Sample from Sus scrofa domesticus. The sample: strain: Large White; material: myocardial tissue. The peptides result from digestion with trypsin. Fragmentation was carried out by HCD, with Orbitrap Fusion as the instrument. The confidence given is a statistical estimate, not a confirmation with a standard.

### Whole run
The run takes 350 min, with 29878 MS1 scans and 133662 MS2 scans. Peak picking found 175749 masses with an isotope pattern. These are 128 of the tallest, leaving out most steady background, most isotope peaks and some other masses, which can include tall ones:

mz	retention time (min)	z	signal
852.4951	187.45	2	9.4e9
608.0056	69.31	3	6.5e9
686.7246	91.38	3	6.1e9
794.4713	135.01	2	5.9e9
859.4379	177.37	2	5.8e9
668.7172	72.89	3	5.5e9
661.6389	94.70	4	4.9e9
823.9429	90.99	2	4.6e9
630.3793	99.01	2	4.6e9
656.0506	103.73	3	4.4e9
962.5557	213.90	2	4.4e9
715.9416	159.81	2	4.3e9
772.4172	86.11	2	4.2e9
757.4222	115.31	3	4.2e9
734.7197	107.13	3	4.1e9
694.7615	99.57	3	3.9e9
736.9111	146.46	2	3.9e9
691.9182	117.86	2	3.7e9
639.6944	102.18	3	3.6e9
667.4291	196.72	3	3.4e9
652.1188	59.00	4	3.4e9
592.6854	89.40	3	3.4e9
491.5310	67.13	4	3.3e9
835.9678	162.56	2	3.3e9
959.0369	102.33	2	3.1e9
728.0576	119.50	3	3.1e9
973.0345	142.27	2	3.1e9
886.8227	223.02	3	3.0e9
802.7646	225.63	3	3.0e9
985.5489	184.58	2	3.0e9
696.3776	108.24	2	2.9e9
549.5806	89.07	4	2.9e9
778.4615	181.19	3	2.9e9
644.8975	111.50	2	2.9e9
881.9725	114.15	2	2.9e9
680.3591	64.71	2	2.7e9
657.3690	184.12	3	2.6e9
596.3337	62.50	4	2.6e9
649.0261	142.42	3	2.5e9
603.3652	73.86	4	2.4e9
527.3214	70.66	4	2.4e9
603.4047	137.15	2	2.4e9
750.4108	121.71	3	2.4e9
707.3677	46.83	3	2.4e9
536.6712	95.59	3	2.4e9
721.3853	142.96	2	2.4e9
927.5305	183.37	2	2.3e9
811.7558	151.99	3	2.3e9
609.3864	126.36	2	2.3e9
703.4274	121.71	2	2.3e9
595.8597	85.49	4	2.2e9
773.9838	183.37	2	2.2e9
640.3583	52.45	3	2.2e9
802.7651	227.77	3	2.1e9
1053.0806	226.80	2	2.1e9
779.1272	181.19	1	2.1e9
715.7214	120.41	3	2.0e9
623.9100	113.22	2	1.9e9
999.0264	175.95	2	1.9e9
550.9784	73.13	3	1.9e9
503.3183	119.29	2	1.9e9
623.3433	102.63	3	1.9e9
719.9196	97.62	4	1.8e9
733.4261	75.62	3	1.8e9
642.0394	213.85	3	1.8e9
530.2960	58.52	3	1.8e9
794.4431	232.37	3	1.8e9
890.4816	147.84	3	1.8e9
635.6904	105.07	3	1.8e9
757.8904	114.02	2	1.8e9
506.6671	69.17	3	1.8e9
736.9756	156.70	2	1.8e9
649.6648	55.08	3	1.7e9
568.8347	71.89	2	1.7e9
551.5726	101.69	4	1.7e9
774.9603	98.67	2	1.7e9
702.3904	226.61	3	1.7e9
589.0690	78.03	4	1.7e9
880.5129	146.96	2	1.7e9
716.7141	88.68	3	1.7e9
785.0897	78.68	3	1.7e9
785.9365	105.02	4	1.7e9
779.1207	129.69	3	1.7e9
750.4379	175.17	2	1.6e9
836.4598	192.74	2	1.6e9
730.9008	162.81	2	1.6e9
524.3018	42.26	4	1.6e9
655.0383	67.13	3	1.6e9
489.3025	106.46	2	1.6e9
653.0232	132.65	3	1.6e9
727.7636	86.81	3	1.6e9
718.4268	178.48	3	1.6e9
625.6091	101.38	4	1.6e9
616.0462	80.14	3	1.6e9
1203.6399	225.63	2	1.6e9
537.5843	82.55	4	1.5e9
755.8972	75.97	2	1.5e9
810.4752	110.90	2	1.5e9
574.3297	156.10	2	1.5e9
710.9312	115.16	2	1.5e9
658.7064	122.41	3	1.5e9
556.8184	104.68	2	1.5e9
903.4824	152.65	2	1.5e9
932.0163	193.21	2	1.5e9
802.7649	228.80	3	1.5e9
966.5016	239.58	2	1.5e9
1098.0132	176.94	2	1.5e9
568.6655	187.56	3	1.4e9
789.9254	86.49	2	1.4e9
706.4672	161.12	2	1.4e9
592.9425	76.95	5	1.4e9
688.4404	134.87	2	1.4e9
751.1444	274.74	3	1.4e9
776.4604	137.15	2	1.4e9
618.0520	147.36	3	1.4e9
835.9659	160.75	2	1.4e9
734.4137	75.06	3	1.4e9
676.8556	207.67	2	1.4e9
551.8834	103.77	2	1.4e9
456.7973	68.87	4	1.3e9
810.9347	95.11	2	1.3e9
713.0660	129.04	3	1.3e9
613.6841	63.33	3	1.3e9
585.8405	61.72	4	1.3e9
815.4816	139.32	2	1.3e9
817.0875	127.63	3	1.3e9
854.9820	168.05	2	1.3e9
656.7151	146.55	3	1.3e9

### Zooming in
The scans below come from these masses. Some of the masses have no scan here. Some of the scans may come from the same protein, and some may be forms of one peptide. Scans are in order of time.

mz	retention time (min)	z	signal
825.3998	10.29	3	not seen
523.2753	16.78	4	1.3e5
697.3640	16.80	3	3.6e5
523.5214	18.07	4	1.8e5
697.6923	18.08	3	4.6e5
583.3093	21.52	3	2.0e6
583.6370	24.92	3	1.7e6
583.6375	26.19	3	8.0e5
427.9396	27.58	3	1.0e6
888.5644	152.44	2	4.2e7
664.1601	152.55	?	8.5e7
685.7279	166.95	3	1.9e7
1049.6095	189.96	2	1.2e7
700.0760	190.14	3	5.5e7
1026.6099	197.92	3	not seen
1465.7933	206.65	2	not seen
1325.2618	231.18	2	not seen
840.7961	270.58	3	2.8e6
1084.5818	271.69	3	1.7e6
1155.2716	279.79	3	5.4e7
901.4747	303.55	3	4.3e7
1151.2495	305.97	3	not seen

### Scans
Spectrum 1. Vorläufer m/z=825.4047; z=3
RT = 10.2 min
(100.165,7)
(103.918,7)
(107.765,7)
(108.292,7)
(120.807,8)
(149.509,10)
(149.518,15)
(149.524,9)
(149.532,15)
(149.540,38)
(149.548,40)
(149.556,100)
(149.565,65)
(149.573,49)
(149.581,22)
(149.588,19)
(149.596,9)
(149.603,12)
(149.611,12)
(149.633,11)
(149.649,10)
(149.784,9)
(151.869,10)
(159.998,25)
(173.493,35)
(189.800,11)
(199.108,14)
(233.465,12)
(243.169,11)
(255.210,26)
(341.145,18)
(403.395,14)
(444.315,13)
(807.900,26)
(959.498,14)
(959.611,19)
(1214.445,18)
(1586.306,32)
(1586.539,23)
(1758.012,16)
Fragment assignments: no assignments
Sequences that fit: none found

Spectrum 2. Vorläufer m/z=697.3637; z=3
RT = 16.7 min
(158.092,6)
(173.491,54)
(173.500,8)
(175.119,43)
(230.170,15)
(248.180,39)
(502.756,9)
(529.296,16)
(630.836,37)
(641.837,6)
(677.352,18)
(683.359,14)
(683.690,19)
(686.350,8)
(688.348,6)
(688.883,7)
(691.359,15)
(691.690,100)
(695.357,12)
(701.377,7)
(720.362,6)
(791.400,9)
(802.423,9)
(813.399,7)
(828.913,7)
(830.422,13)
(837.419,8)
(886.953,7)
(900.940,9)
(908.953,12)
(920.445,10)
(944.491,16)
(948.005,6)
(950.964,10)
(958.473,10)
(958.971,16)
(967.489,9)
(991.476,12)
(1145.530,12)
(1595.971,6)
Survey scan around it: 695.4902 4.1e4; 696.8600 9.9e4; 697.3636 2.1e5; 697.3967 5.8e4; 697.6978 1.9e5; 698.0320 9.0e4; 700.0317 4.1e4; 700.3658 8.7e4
Fragment assignments: 175.119 y1 +R, 720.362 y7, 791.400 y8 +A, 920.445 y9 +E, 991.476 y10 +A, 630.836 y12^2 +LR, 695.357 y13^2 +E, 701.377 b4, 830.422 b5 +E, 908.953 b15^2, 158.092 y1-NH3, 686.350 y13-H2O^2, 813.399 b5-NH3, 641.837 b9-NH3^2, 677.352 b10-NH3^2, 802.423 a5, 691.359 prec-H2O^3, 691.690 prec-NH3^3, 230.170 tag ion
Sequences that fit: {"(tmt)-GEREELRAEASTNSGVR": "99%"}

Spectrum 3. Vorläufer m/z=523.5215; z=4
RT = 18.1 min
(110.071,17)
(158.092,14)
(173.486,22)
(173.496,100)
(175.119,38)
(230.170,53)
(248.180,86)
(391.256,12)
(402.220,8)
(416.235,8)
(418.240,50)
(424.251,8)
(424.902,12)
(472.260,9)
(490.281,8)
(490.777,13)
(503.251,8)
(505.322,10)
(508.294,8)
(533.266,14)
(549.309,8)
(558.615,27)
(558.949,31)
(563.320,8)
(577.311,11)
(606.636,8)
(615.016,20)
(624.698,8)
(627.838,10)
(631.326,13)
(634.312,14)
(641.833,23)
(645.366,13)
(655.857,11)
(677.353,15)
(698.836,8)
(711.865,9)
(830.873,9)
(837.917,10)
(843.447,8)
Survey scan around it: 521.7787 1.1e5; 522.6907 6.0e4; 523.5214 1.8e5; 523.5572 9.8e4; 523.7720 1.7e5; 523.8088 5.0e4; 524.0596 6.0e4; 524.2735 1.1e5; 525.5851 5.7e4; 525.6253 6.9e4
Fragment assignments: 175.119 y1 +R, 418.240 y4 +SGV, 533.266 y5 +N(deam), 634.312 y6 +T, 631.326 y12^2, 416.235 b2 +(tmt)-GE, 472.260 b6^2, 558.615 b13^3, 606.636 b15^3 +SG, 158.092 y1-NH3, 577.311 b8-NH3^2, 641.833 b9-NH3^2, 677.353 b10-NH3^2, 230.170 tag ion, 558.949 b13^3 M+1
Sequences that fit: {"(tmt)-GEREELRAEASTN(deam)SGVR": "99%"}

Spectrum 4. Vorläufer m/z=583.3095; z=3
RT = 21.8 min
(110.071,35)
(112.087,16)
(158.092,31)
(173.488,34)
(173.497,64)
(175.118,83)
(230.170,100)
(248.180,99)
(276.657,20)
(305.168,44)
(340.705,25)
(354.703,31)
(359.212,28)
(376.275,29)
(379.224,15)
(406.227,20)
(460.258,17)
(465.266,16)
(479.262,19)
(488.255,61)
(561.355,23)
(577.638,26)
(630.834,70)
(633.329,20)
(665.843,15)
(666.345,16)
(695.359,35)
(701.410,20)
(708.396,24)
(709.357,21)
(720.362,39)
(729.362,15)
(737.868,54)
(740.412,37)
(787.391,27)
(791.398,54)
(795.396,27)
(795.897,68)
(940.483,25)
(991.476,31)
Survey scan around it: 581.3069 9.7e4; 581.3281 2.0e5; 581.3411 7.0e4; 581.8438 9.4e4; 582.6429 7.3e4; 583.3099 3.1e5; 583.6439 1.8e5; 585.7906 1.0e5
Against scan 2, this peptide measures about 342.16 Da lighter. Shared peaks include that scan's y1, y7, y8, y10, y12^2 and y13^2. Shifted by that mass, divided by the ion's charge: that scan's b4 to 359.212 (b1 here), b5 to 488.255 (b2 here), b15^2 to 737.868 (b12^2 here).
Fragment assignments: 175.118 y1 +R, 633.329 y6, 720.362 y7 +S, 791.398 y8 +A, 991.476 y10 +AE, 630.834 y12^2 +LR, 695.359 y13^2 +E, 359.212 b1 +(tmt)-E, 488.255 b2 +E, 379.224 b4^2 +LR, 479.262 b6^2 +AE, 665.843 b10^2, 709.357 b11^2 +S, 737.868 b12^2 +G, 158.092 y1-NH3, 740.412 b4-NH3, 406.227 b5-NH3^2, 940.483 b6-NH3, 729.362 b12-NH3^2, 460.258 a2, 577.638 prec-NH3^3, 112.087 imm. R-NH3, 230.170 tag ion, 666.345 b10^2 M+1
Sequences that fit: {"(tmt)-EELRAEASTNSGVR": "99%"}

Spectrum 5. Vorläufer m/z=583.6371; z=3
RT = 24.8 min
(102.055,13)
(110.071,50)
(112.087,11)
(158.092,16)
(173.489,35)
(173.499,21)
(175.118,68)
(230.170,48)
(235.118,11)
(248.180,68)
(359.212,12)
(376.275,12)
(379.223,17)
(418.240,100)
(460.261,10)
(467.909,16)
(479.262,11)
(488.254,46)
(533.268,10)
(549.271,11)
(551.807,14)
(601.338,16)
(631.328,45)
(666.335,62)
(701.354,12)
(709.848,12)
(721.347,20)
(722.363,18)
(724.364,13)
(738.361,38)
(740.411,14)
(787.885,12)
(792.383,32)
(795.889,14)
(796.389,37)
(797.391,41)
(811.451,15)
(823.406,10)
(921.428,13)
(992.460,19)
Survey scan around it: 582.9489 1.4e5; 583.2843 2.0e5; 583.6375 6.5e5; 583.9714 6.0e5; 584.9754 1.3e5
Relative to scan 4, this peptide measures about 0.98 Da heavier. Shared peaks include scan 4's b1, b2, b4^2, b6^2 and y1. Moved by the same mass, divided by the ion's charge: scan 4's b10^2 to 666.335, b11^2 to 709.848, b12^2 to 738.361, y7 to 721.347, y8 to 792.383.
Fragment assignments: 175.118 y1 +R, 418.240 y4 +SGV, 533.268 y5 +N(deam), 721.347 y7 +ST, 792.383 y8 +A, 921.428 y9 +E, 992.460 y10 +A, 631.328 y12^2 +LR, 359.212 b1 +(tmt)-E, 488.254 b2 +E, 601.338 b3 +L, 379.223 b4^2 +R, 479.262 b6^2 +AE, 666.335 b10^2, 709.848 b11^2 +S, 738.361 b12^2 +G, 158.092 y1-NH3, 740.411 b4-NH3, 811.451 b5-NH3, 460.261 a2, 102.055 imm. E, 112.087 imm. R-NH3, 230.170 tag ion
Sequences that fit: {"(tmt)-EELRAEASTN(deam)SGVR": "99%"}

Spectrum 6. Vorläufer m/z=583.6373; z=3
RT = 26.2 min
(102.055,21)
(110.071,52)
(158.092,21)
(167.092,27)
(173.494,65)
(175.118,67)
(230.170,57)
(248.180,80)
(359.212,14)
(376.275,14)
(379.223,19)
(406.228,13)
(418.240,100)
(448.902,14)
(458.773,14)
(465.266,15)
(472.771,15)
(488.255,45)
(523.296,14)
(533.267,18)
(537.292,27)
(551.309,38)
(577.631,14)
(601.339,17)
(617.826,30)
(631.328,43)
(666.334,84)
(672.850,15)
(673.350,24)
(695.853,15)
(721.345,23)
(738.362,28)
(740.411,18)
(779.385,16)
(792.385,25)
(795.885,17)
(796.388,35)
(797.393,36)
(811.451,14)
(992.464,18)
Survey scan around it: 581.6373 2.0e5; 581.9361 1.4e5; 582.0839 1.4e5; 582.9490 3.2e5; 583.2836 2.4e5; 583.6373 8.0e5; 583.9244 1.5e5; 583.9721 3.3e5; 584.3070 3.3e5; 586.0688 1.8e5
Same precursor as scan 5. The peaks in common include that scan's b12^2, y1, y4, y5, y7, y8, y10 and y12^2.
Fragment assignments: 175.118 y1 +R, 418.240 y4 +SGV, 533.267 y5 +N(deam), 721.345 y7 +ST, 792.385 y8 +A, 992.464 y10 +AE, 631.328 y12^2 +LR, 695.853 y13^2 +E, 359.212 b1 +(tmt)-E, 488.255 b2 +E, 601.339 b3 +L, 379.223 b4^2 +R, 666.334 b10^2, 738.362 b12^2 +SG, 158.092 y1-NH3, 740.411 b4-NH3, 811.451 b5-NH3, 406.228 b5-NH3^2, 779.385 b13-NH3^2, 577.631 prec-H2O^3, 102.055 imm. E, 230.170 tag ion
Sequences that fit: {"(tmt)-EELRAEASTN(deam)SGVR": "99%"}

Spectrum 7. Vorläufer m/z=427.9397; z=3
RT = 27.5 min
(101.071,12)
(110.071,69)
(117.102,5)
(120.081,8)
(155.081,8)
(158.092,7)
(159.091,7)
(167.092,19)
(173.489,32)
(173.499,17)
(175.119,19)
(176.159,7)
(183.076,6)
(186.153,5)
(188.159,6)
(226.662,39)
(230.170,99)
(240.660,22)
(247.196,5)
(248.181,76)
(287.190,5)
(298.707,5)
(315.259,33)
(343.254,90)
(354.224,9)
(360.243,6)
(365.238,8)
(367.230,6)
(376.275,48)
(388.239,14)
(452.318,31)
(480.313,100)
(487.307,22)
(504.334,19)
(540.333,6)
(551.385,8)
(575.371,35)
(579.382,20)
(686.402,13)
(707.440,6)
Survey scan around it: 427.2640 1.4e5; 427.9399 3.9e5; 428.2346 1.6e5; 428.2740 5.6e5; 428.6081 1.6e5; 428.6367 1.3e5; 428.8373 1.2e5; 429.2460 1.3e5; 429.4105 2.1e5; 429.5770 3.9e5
Fragment assignments: 376.275 y1 +K(tmt), 504.334 y2 +Q, 575.371 y3 +A, 343.254 b1 +(tmt)-L, 480.313 b2 +H, 240.660 b2^2, 579.382 b3 +V, 707.440 b4 +Q, 354.224 b4^2, 487.307 y2-NH3, 686.402 y4-NH3, 315.259 a1, 452.318 a2, 551.385 a3, 101.071 imm. Q, 110.071 imm. H, 230.170 tag ion
Sequences that fit: {"(tmt)-LHVQAQK(tmt)": "99%"}

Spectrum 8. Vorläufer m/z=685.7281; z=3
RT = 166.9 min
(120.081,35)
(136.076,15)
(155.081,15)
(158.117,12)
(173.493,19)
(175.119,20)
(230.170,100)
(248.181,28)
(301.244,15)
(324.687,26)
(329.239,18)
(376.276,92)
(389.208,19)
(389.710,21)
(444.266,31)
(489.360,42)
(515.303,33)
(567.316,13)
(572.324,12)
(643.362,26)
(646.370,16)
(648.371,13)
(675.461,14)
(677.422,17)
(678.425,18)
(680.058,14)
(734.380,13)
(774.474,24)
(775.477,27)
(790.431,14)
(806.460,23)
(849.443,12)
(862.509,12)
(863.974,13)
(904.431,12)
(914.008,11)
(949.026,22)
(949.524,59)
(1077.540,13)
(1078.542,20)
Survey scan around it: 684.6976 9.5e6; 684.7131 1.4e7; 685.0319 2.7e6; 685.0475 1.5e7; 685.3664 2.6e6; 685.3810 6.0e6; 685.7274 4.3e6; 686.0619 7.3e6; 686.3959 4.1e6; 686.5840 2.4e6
Fragment assignments: 376.276 y1 +K(tmt), 489.360 y2 +I, 675.461 y4 +SV, 806.460 y13^2, 863.974 y14^2 +D, 329.239 b1 +(tmt)-V, 444.266 b2 +D, 572.324 b3 +Q, 301.244 a1, 680.058 prec-NH3^3, 230.170 tag ion
Sequences that fit: {"(tmt)-VDQSILTGESVSVIK(tmt) with a sodium ion in place of a proton (+21.982 Da); the site is not settled": "40%"}

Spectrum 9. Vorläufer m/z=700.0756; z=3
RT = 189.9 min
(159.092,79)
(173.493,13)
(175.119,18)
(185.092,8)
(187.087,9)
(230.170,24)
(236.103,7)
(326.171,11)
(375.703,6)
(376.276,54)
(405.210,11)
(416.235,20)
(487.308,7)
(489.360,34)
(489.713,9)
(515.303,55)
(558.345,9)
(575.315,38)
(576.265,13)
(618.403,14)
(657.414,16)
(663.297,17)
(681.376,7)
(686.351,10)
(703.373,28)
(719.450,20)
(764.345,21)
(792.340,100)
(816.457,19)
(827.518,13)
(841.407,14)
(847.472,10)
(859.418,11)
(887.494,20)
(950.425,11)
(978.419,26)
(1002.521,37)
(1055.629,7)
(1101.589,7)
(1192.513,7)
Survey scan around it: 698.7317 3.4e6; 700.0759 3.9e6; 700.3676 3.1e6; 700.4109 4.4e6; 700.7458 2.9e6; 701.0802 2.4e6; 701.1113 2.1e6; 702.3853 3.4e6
Fragment assignments: 376.276 y1 +K(tmt), 489.360 y2 +I, 847.472 y5 +DEN, 558.345 b4, 657.414 b5 +V, 827.518 b7 +IG, 1055.629 b9 +ID, 230.170 tag ion
Sequences that fit: {"(tmt)-LGASVIGIDPVDENIK(tmt)": "90%"}

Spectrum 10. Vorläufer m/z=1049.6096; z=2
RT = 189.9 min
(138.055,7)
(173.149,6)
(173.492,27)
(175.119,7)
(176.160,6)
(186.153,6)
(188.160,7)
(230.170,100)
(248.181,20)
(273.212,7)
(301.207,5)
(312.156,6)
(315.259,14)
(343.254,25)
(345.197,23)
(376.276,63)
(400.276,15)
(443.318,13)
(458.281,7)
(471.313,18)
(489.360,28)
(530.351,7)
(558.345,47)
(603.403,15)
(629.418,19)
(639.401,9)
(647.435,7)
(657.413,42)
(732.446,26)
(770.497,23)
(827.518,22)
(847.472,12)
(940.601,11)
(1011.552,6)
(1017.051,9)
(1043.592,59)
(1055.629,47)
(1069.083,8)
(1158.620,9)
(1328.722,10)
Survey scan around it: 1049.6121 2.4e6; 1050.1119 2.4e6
The same neutral mass as scan 9, in a different charge state and at about the same time. The peaks in common include scan 9's b4, b5, b7, b9, y1, y2 and y5.
Fragment assignments: 376.276 y1 +K(tmt), 489.360 y2 +I, 603.403 y3 +N, 732.446 y4 +E, 847.472 y5 +D, 1043.592 y7 +PV, 1158.620 y8 +D, 1328.722 y10 +GI, 343.254 b1 +(tmt)-L, 400.276 b2 +G, 471.313 b3 +A, 558.345 b4 +S, 657.413 b5 +V, 770.497 b6 +I, 827.518 b7 +G, 940.601 b8 +I, 1055.629 b9 +D, 639.401 b5-H2O, 315.259 a1, 443.318 a3, 530.351 a4, 629.418 a5, 312.156 internal-DPV, 230.170 tag ion
Sequences that fit: {"(tmt)-LGASVIGIDPVDENIK(tmt)": "99%"}

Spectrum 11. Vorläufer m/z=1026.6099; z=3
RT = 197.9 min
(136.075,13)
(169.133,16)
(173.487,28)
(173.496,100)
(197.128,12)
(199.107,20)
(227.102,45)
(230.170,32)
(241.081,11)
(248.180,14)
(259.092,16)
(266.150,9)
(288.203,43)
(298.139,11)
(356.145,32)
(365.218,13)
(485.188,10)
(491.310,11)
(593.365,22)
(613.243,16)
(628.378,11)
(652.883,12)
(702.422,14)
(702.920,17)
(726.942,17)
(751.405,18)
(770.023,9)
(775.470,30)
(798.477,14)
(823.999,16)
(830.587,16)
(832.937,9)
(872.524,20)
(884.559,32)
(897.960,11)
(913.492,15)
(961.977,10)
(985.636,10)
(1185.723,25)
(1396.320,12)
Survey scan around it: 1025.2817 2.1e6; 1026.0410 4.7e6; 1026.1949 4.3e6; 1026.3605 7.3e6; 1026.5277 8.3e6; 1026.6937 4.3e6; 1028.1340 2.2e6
Fragment assignments: 288.203 y2 +IR, 985.636 b5, 798.477 b11^2, 230.170 tag ion
Sequences that fit: {"(tmt)-AK(tmt)DIVPGDIVEIAVGDK(tmt)VPADIR": "60%"}

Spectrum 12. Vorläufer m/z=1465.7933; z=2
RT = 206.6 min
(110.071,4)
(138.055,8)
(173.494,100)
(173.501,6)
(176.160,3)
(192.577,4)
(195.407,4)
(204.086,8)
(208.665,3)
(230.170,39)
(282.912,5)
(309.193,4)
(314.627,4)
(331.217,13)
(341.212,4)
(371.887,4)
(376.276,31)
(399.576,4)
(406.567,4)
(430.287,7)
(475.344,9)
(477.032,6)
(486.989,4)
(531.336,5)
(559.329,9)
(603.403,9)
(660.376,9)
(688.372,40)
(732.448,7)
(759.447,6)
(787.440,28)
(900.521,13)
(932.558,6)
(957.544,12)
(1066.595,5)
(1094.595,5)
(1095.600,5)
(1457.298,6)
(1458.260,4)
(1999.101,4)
Fragment assignments: 376.276 y1 +K(tmt), 475.344 y2 +V, 603.403 y3 +Q, 732.448 y4 +E, 932.558 y6 +SL, 331.217 b1 +(tmt)-T, 430.287 b2 +V, 559.329 b3 +E, 688.372 b4 +E, 787.440 b5 +V, 900.521 b6 +L, 957.544 b7 +G, 1094.595 b8 +H, 531.336 a3, 660.376 a4, 759.447 a5, 110.071 imm. H, 230.170 tag ion, 1095.600 b8 M+1
Sequences that fit: {"(tmt)-TVEEVLGHFGVNESTGLSLEQVK(tmt)": "99%"}

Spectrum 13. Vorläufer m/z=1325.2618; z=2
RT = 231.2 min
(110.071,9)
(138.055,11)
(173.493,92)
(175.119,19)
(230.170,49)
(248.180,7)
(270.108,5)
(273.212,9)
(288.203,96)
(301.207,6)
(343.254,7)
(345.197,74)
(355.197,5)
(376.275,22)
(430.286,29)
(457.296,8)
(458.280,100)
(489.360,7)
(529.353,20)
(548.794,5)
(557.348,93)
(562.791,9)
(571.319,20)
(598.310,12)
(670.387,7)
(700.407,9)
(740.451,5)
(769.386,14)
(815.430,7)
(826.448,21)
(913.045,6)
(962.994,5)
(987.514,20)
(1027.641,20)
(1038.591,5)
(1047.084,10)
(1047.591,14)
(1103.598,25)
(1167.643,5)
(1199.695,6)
Fragment assignments: 175.119 y1 +R, 288.203 y2 +I, 571.319 y5 +PAD, 670.387 y6 +V, 1027.641 y7 +K(tmt), 1199.695 y9 +GD, 1047.084 y18^2, 345.197 b1 +(tmt)-D, 458.280 b2 +I, 557.348 b3 +V, 826.448 b6 +PGD, 1167.643 b9 +IVE, 430.286 a2, 529.353 a3, 270.108 internal-PGD, 230.170 tag ion, 1047.591 y18^2 M+1
Sequences that fit: {"(tmt)-DIVPGDIVEIAVGDK(tmt)VPADIR": "99%"}

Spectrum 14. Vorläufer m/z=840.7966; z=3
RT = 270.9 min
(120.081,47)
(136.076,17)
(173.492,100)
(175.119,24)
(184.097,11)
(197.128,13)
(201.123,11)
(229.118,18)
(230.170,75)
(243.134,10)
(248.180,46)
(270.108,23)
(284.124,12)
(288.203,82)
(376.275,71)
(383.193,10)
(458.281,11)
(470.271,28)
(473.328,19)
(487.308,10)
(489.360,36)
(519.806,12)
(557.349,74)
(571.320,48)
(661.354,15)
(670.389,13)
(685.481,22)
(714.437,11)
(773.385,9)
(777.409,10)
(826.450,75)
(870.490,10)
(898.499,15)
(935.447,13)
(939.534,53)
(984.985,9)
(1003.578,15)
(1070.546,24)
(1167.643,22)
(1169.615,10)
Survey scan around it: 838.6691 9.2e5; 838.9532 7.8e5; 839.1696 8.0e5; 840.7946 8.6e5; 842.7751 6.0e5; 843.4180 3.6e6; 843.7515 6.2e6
Compared with scan 13, the neutral mass is about 129.14 Da lighter. Shared peaks include scan 13's b2, b3, b6, b9, y1, y2, y5 and y6. Moved by the same mass: scan 13's y7 to 898.499, y9 to 1070.546.
Fragment assignments: 175.119 y1 +R, 288.203 y2 +I, 571.320 y5 +PAD, 670.389 y6 +V, 898.499 y7 +K(succ), 1070.546 y9 +GD, 1169.615 y10 +V, 458.281 b2 +(tmt)-DI, 557.349 b3 +V, 826.450 b6 +PGD, 939.534 b7 +I, 1167.643 b9 +VE, 270.108 internal-PGD, 284.124 internal-PAD, 383.193 internal-PGDI, 230.170 tag ion
Sequences that fit: {"(tmt)-DIVPGDIVEIAVGDK(succ)VPADIR": "90%"}

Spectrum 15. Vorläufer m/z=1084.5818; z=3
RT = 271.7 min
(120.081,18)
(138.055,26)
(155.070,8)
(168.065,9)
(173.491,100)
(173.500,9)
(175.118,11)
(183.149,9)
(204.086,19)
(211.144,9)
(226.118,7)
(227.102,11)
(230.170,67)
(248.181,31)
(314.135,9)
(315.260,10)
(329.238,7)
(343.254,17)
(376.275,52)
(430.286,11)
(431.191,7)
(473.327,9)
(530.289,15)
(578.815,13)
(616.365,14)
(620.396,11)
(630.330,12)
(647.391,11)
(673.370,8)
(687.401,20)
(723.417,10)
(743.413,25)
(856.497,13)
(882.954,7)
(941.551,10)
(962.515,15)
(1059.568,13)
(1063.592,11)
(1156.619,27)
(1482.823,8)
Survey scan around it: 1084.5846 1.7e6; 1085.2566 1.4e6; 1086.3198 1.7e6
Fragment assignments: 376.275 y1 +K(tmt), 647.391 y4 +PSS, 962.515 y7 +PMS, 1059.568 y8 +P, 530.289 y8^2, 1156.619 y9 +P, 578.815 y9^2, 630.330 b4, 743.413 b5 +L, 856.497 b6 +L, 314.135 internal-PES, 230.170 tag ion
Sequences that fit: {"(tmt)-EAEALLQSMGLTPESPIVPPPMSPSSK(tmt)": "90%"}

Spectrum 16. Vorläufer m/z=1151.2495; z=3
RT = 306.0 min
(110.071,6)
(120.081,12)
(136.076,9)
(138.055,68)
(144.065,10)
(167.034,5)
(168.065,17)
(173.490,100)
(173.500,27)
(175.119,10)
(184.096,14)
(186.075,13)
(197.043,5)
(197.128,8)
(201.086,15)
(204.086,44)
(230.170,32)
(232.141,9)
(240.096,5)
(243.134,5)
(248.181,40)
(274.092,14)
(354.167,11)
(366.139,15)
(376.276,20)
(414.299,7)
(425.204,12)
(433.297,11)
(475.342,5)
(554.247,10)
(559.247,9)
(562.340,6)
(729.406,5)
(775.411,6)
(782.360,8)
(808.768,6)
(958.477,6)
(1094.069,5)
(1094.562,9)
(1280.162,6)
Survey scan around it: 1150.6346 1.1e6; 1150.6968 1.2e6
Fragment assignments: no assignments
Sequences that fit: none found

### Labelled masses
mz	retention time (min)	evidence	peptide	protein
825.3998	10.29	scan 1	unassigned	-
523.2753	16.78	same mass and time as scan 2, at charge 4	(tmt)-GEREELRAEASTNSGVR	COQ3
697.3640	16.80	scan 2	(tmt)-GEREELRAEASTNSGVR	COQ3
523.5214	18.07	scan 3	(tmt)-GEREELRAEASTN(deam)SGVR	COQ3
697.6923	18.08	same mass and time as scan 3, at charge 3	(tmt)-GEREELRAEASTN(deam)SGVR	COQ3
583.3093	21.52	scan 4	(tmt)-EELRAEASTNSGVR	COQ3
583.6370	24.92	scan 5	(tmt)-EELRAEASTN(deam)SGVR	COQ3
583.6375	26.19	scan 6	(tmt)-EELRAEASTN(deam)SGVR	COQ3
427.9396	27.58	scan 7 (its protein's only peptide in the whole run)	(tmt)-LHVQAQK(tmt)	SRA stem-loop-interacting RNA-binding protein, mitochondrial (A0A8D1DR30) (rests on one peptide)
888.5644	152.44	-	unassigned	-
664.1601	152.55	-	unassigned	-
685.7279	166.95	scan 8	(tmt)-VDQSILTGESVSVIK(tmt) with a sodium ion in place of a proton (+21.982 Da) (unlocalised) (only a guess)	ATP2A2, if the peptide is right
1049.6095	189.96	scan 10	(tmt)-LGASVIGIDPVDENIK(tmt)	COQ3
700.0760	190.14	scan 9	(tmt)-LGASVIGIDPVDENIK(tmt)	COQ3
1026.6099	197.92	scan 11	(tmt)-AK(tmt)DIVPGDIVEIAVGDK(tmt)VPADIR (uncertain)	ATP2A2, if the peptide is right
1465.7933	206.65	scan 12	(tmt)-TVEEVLGHFGVNESTGLSLEQVK(tmt)	ATP2A2
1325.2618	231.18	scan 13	(tmt)-DIVPGDIVEIAVGDK(tmt)VPADIR	ATP2A2
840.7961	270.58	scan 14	(tmt)-DIVPGDIVEIAVGDK(succ)VPADIR	ATP2A2
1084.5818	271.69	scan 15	(tmt)-EAEALLQSMGLTPESPIVPPPMSPSSK(tmt)	Cytoplasmic dynein 1 intermediate chain 2 (A0A480J4T8)
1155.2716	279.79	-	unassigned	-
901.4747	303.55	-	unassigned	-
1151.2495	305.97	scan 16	unassigned	-

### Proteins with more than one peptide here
- Scans 2, 3, 4, 5, 6, 9 and 10: 3 peptides of Ubiquinone biosynthesis O-methyltransferase, mitochondrial (COQ3, A0A8D1H6H0). These scans cover residues 204-219 and 384-400 of its 405 residues.
- Scans 12, 13 and 14: 2 peptides of Sarcoplasmic/endoplasmic reticulum calcium ATPase 2 (ATP2A2, P11607). These scans cover residues 8-30 and 144-164 of its 1042 residues. Scans 8 and 11 may belong here too.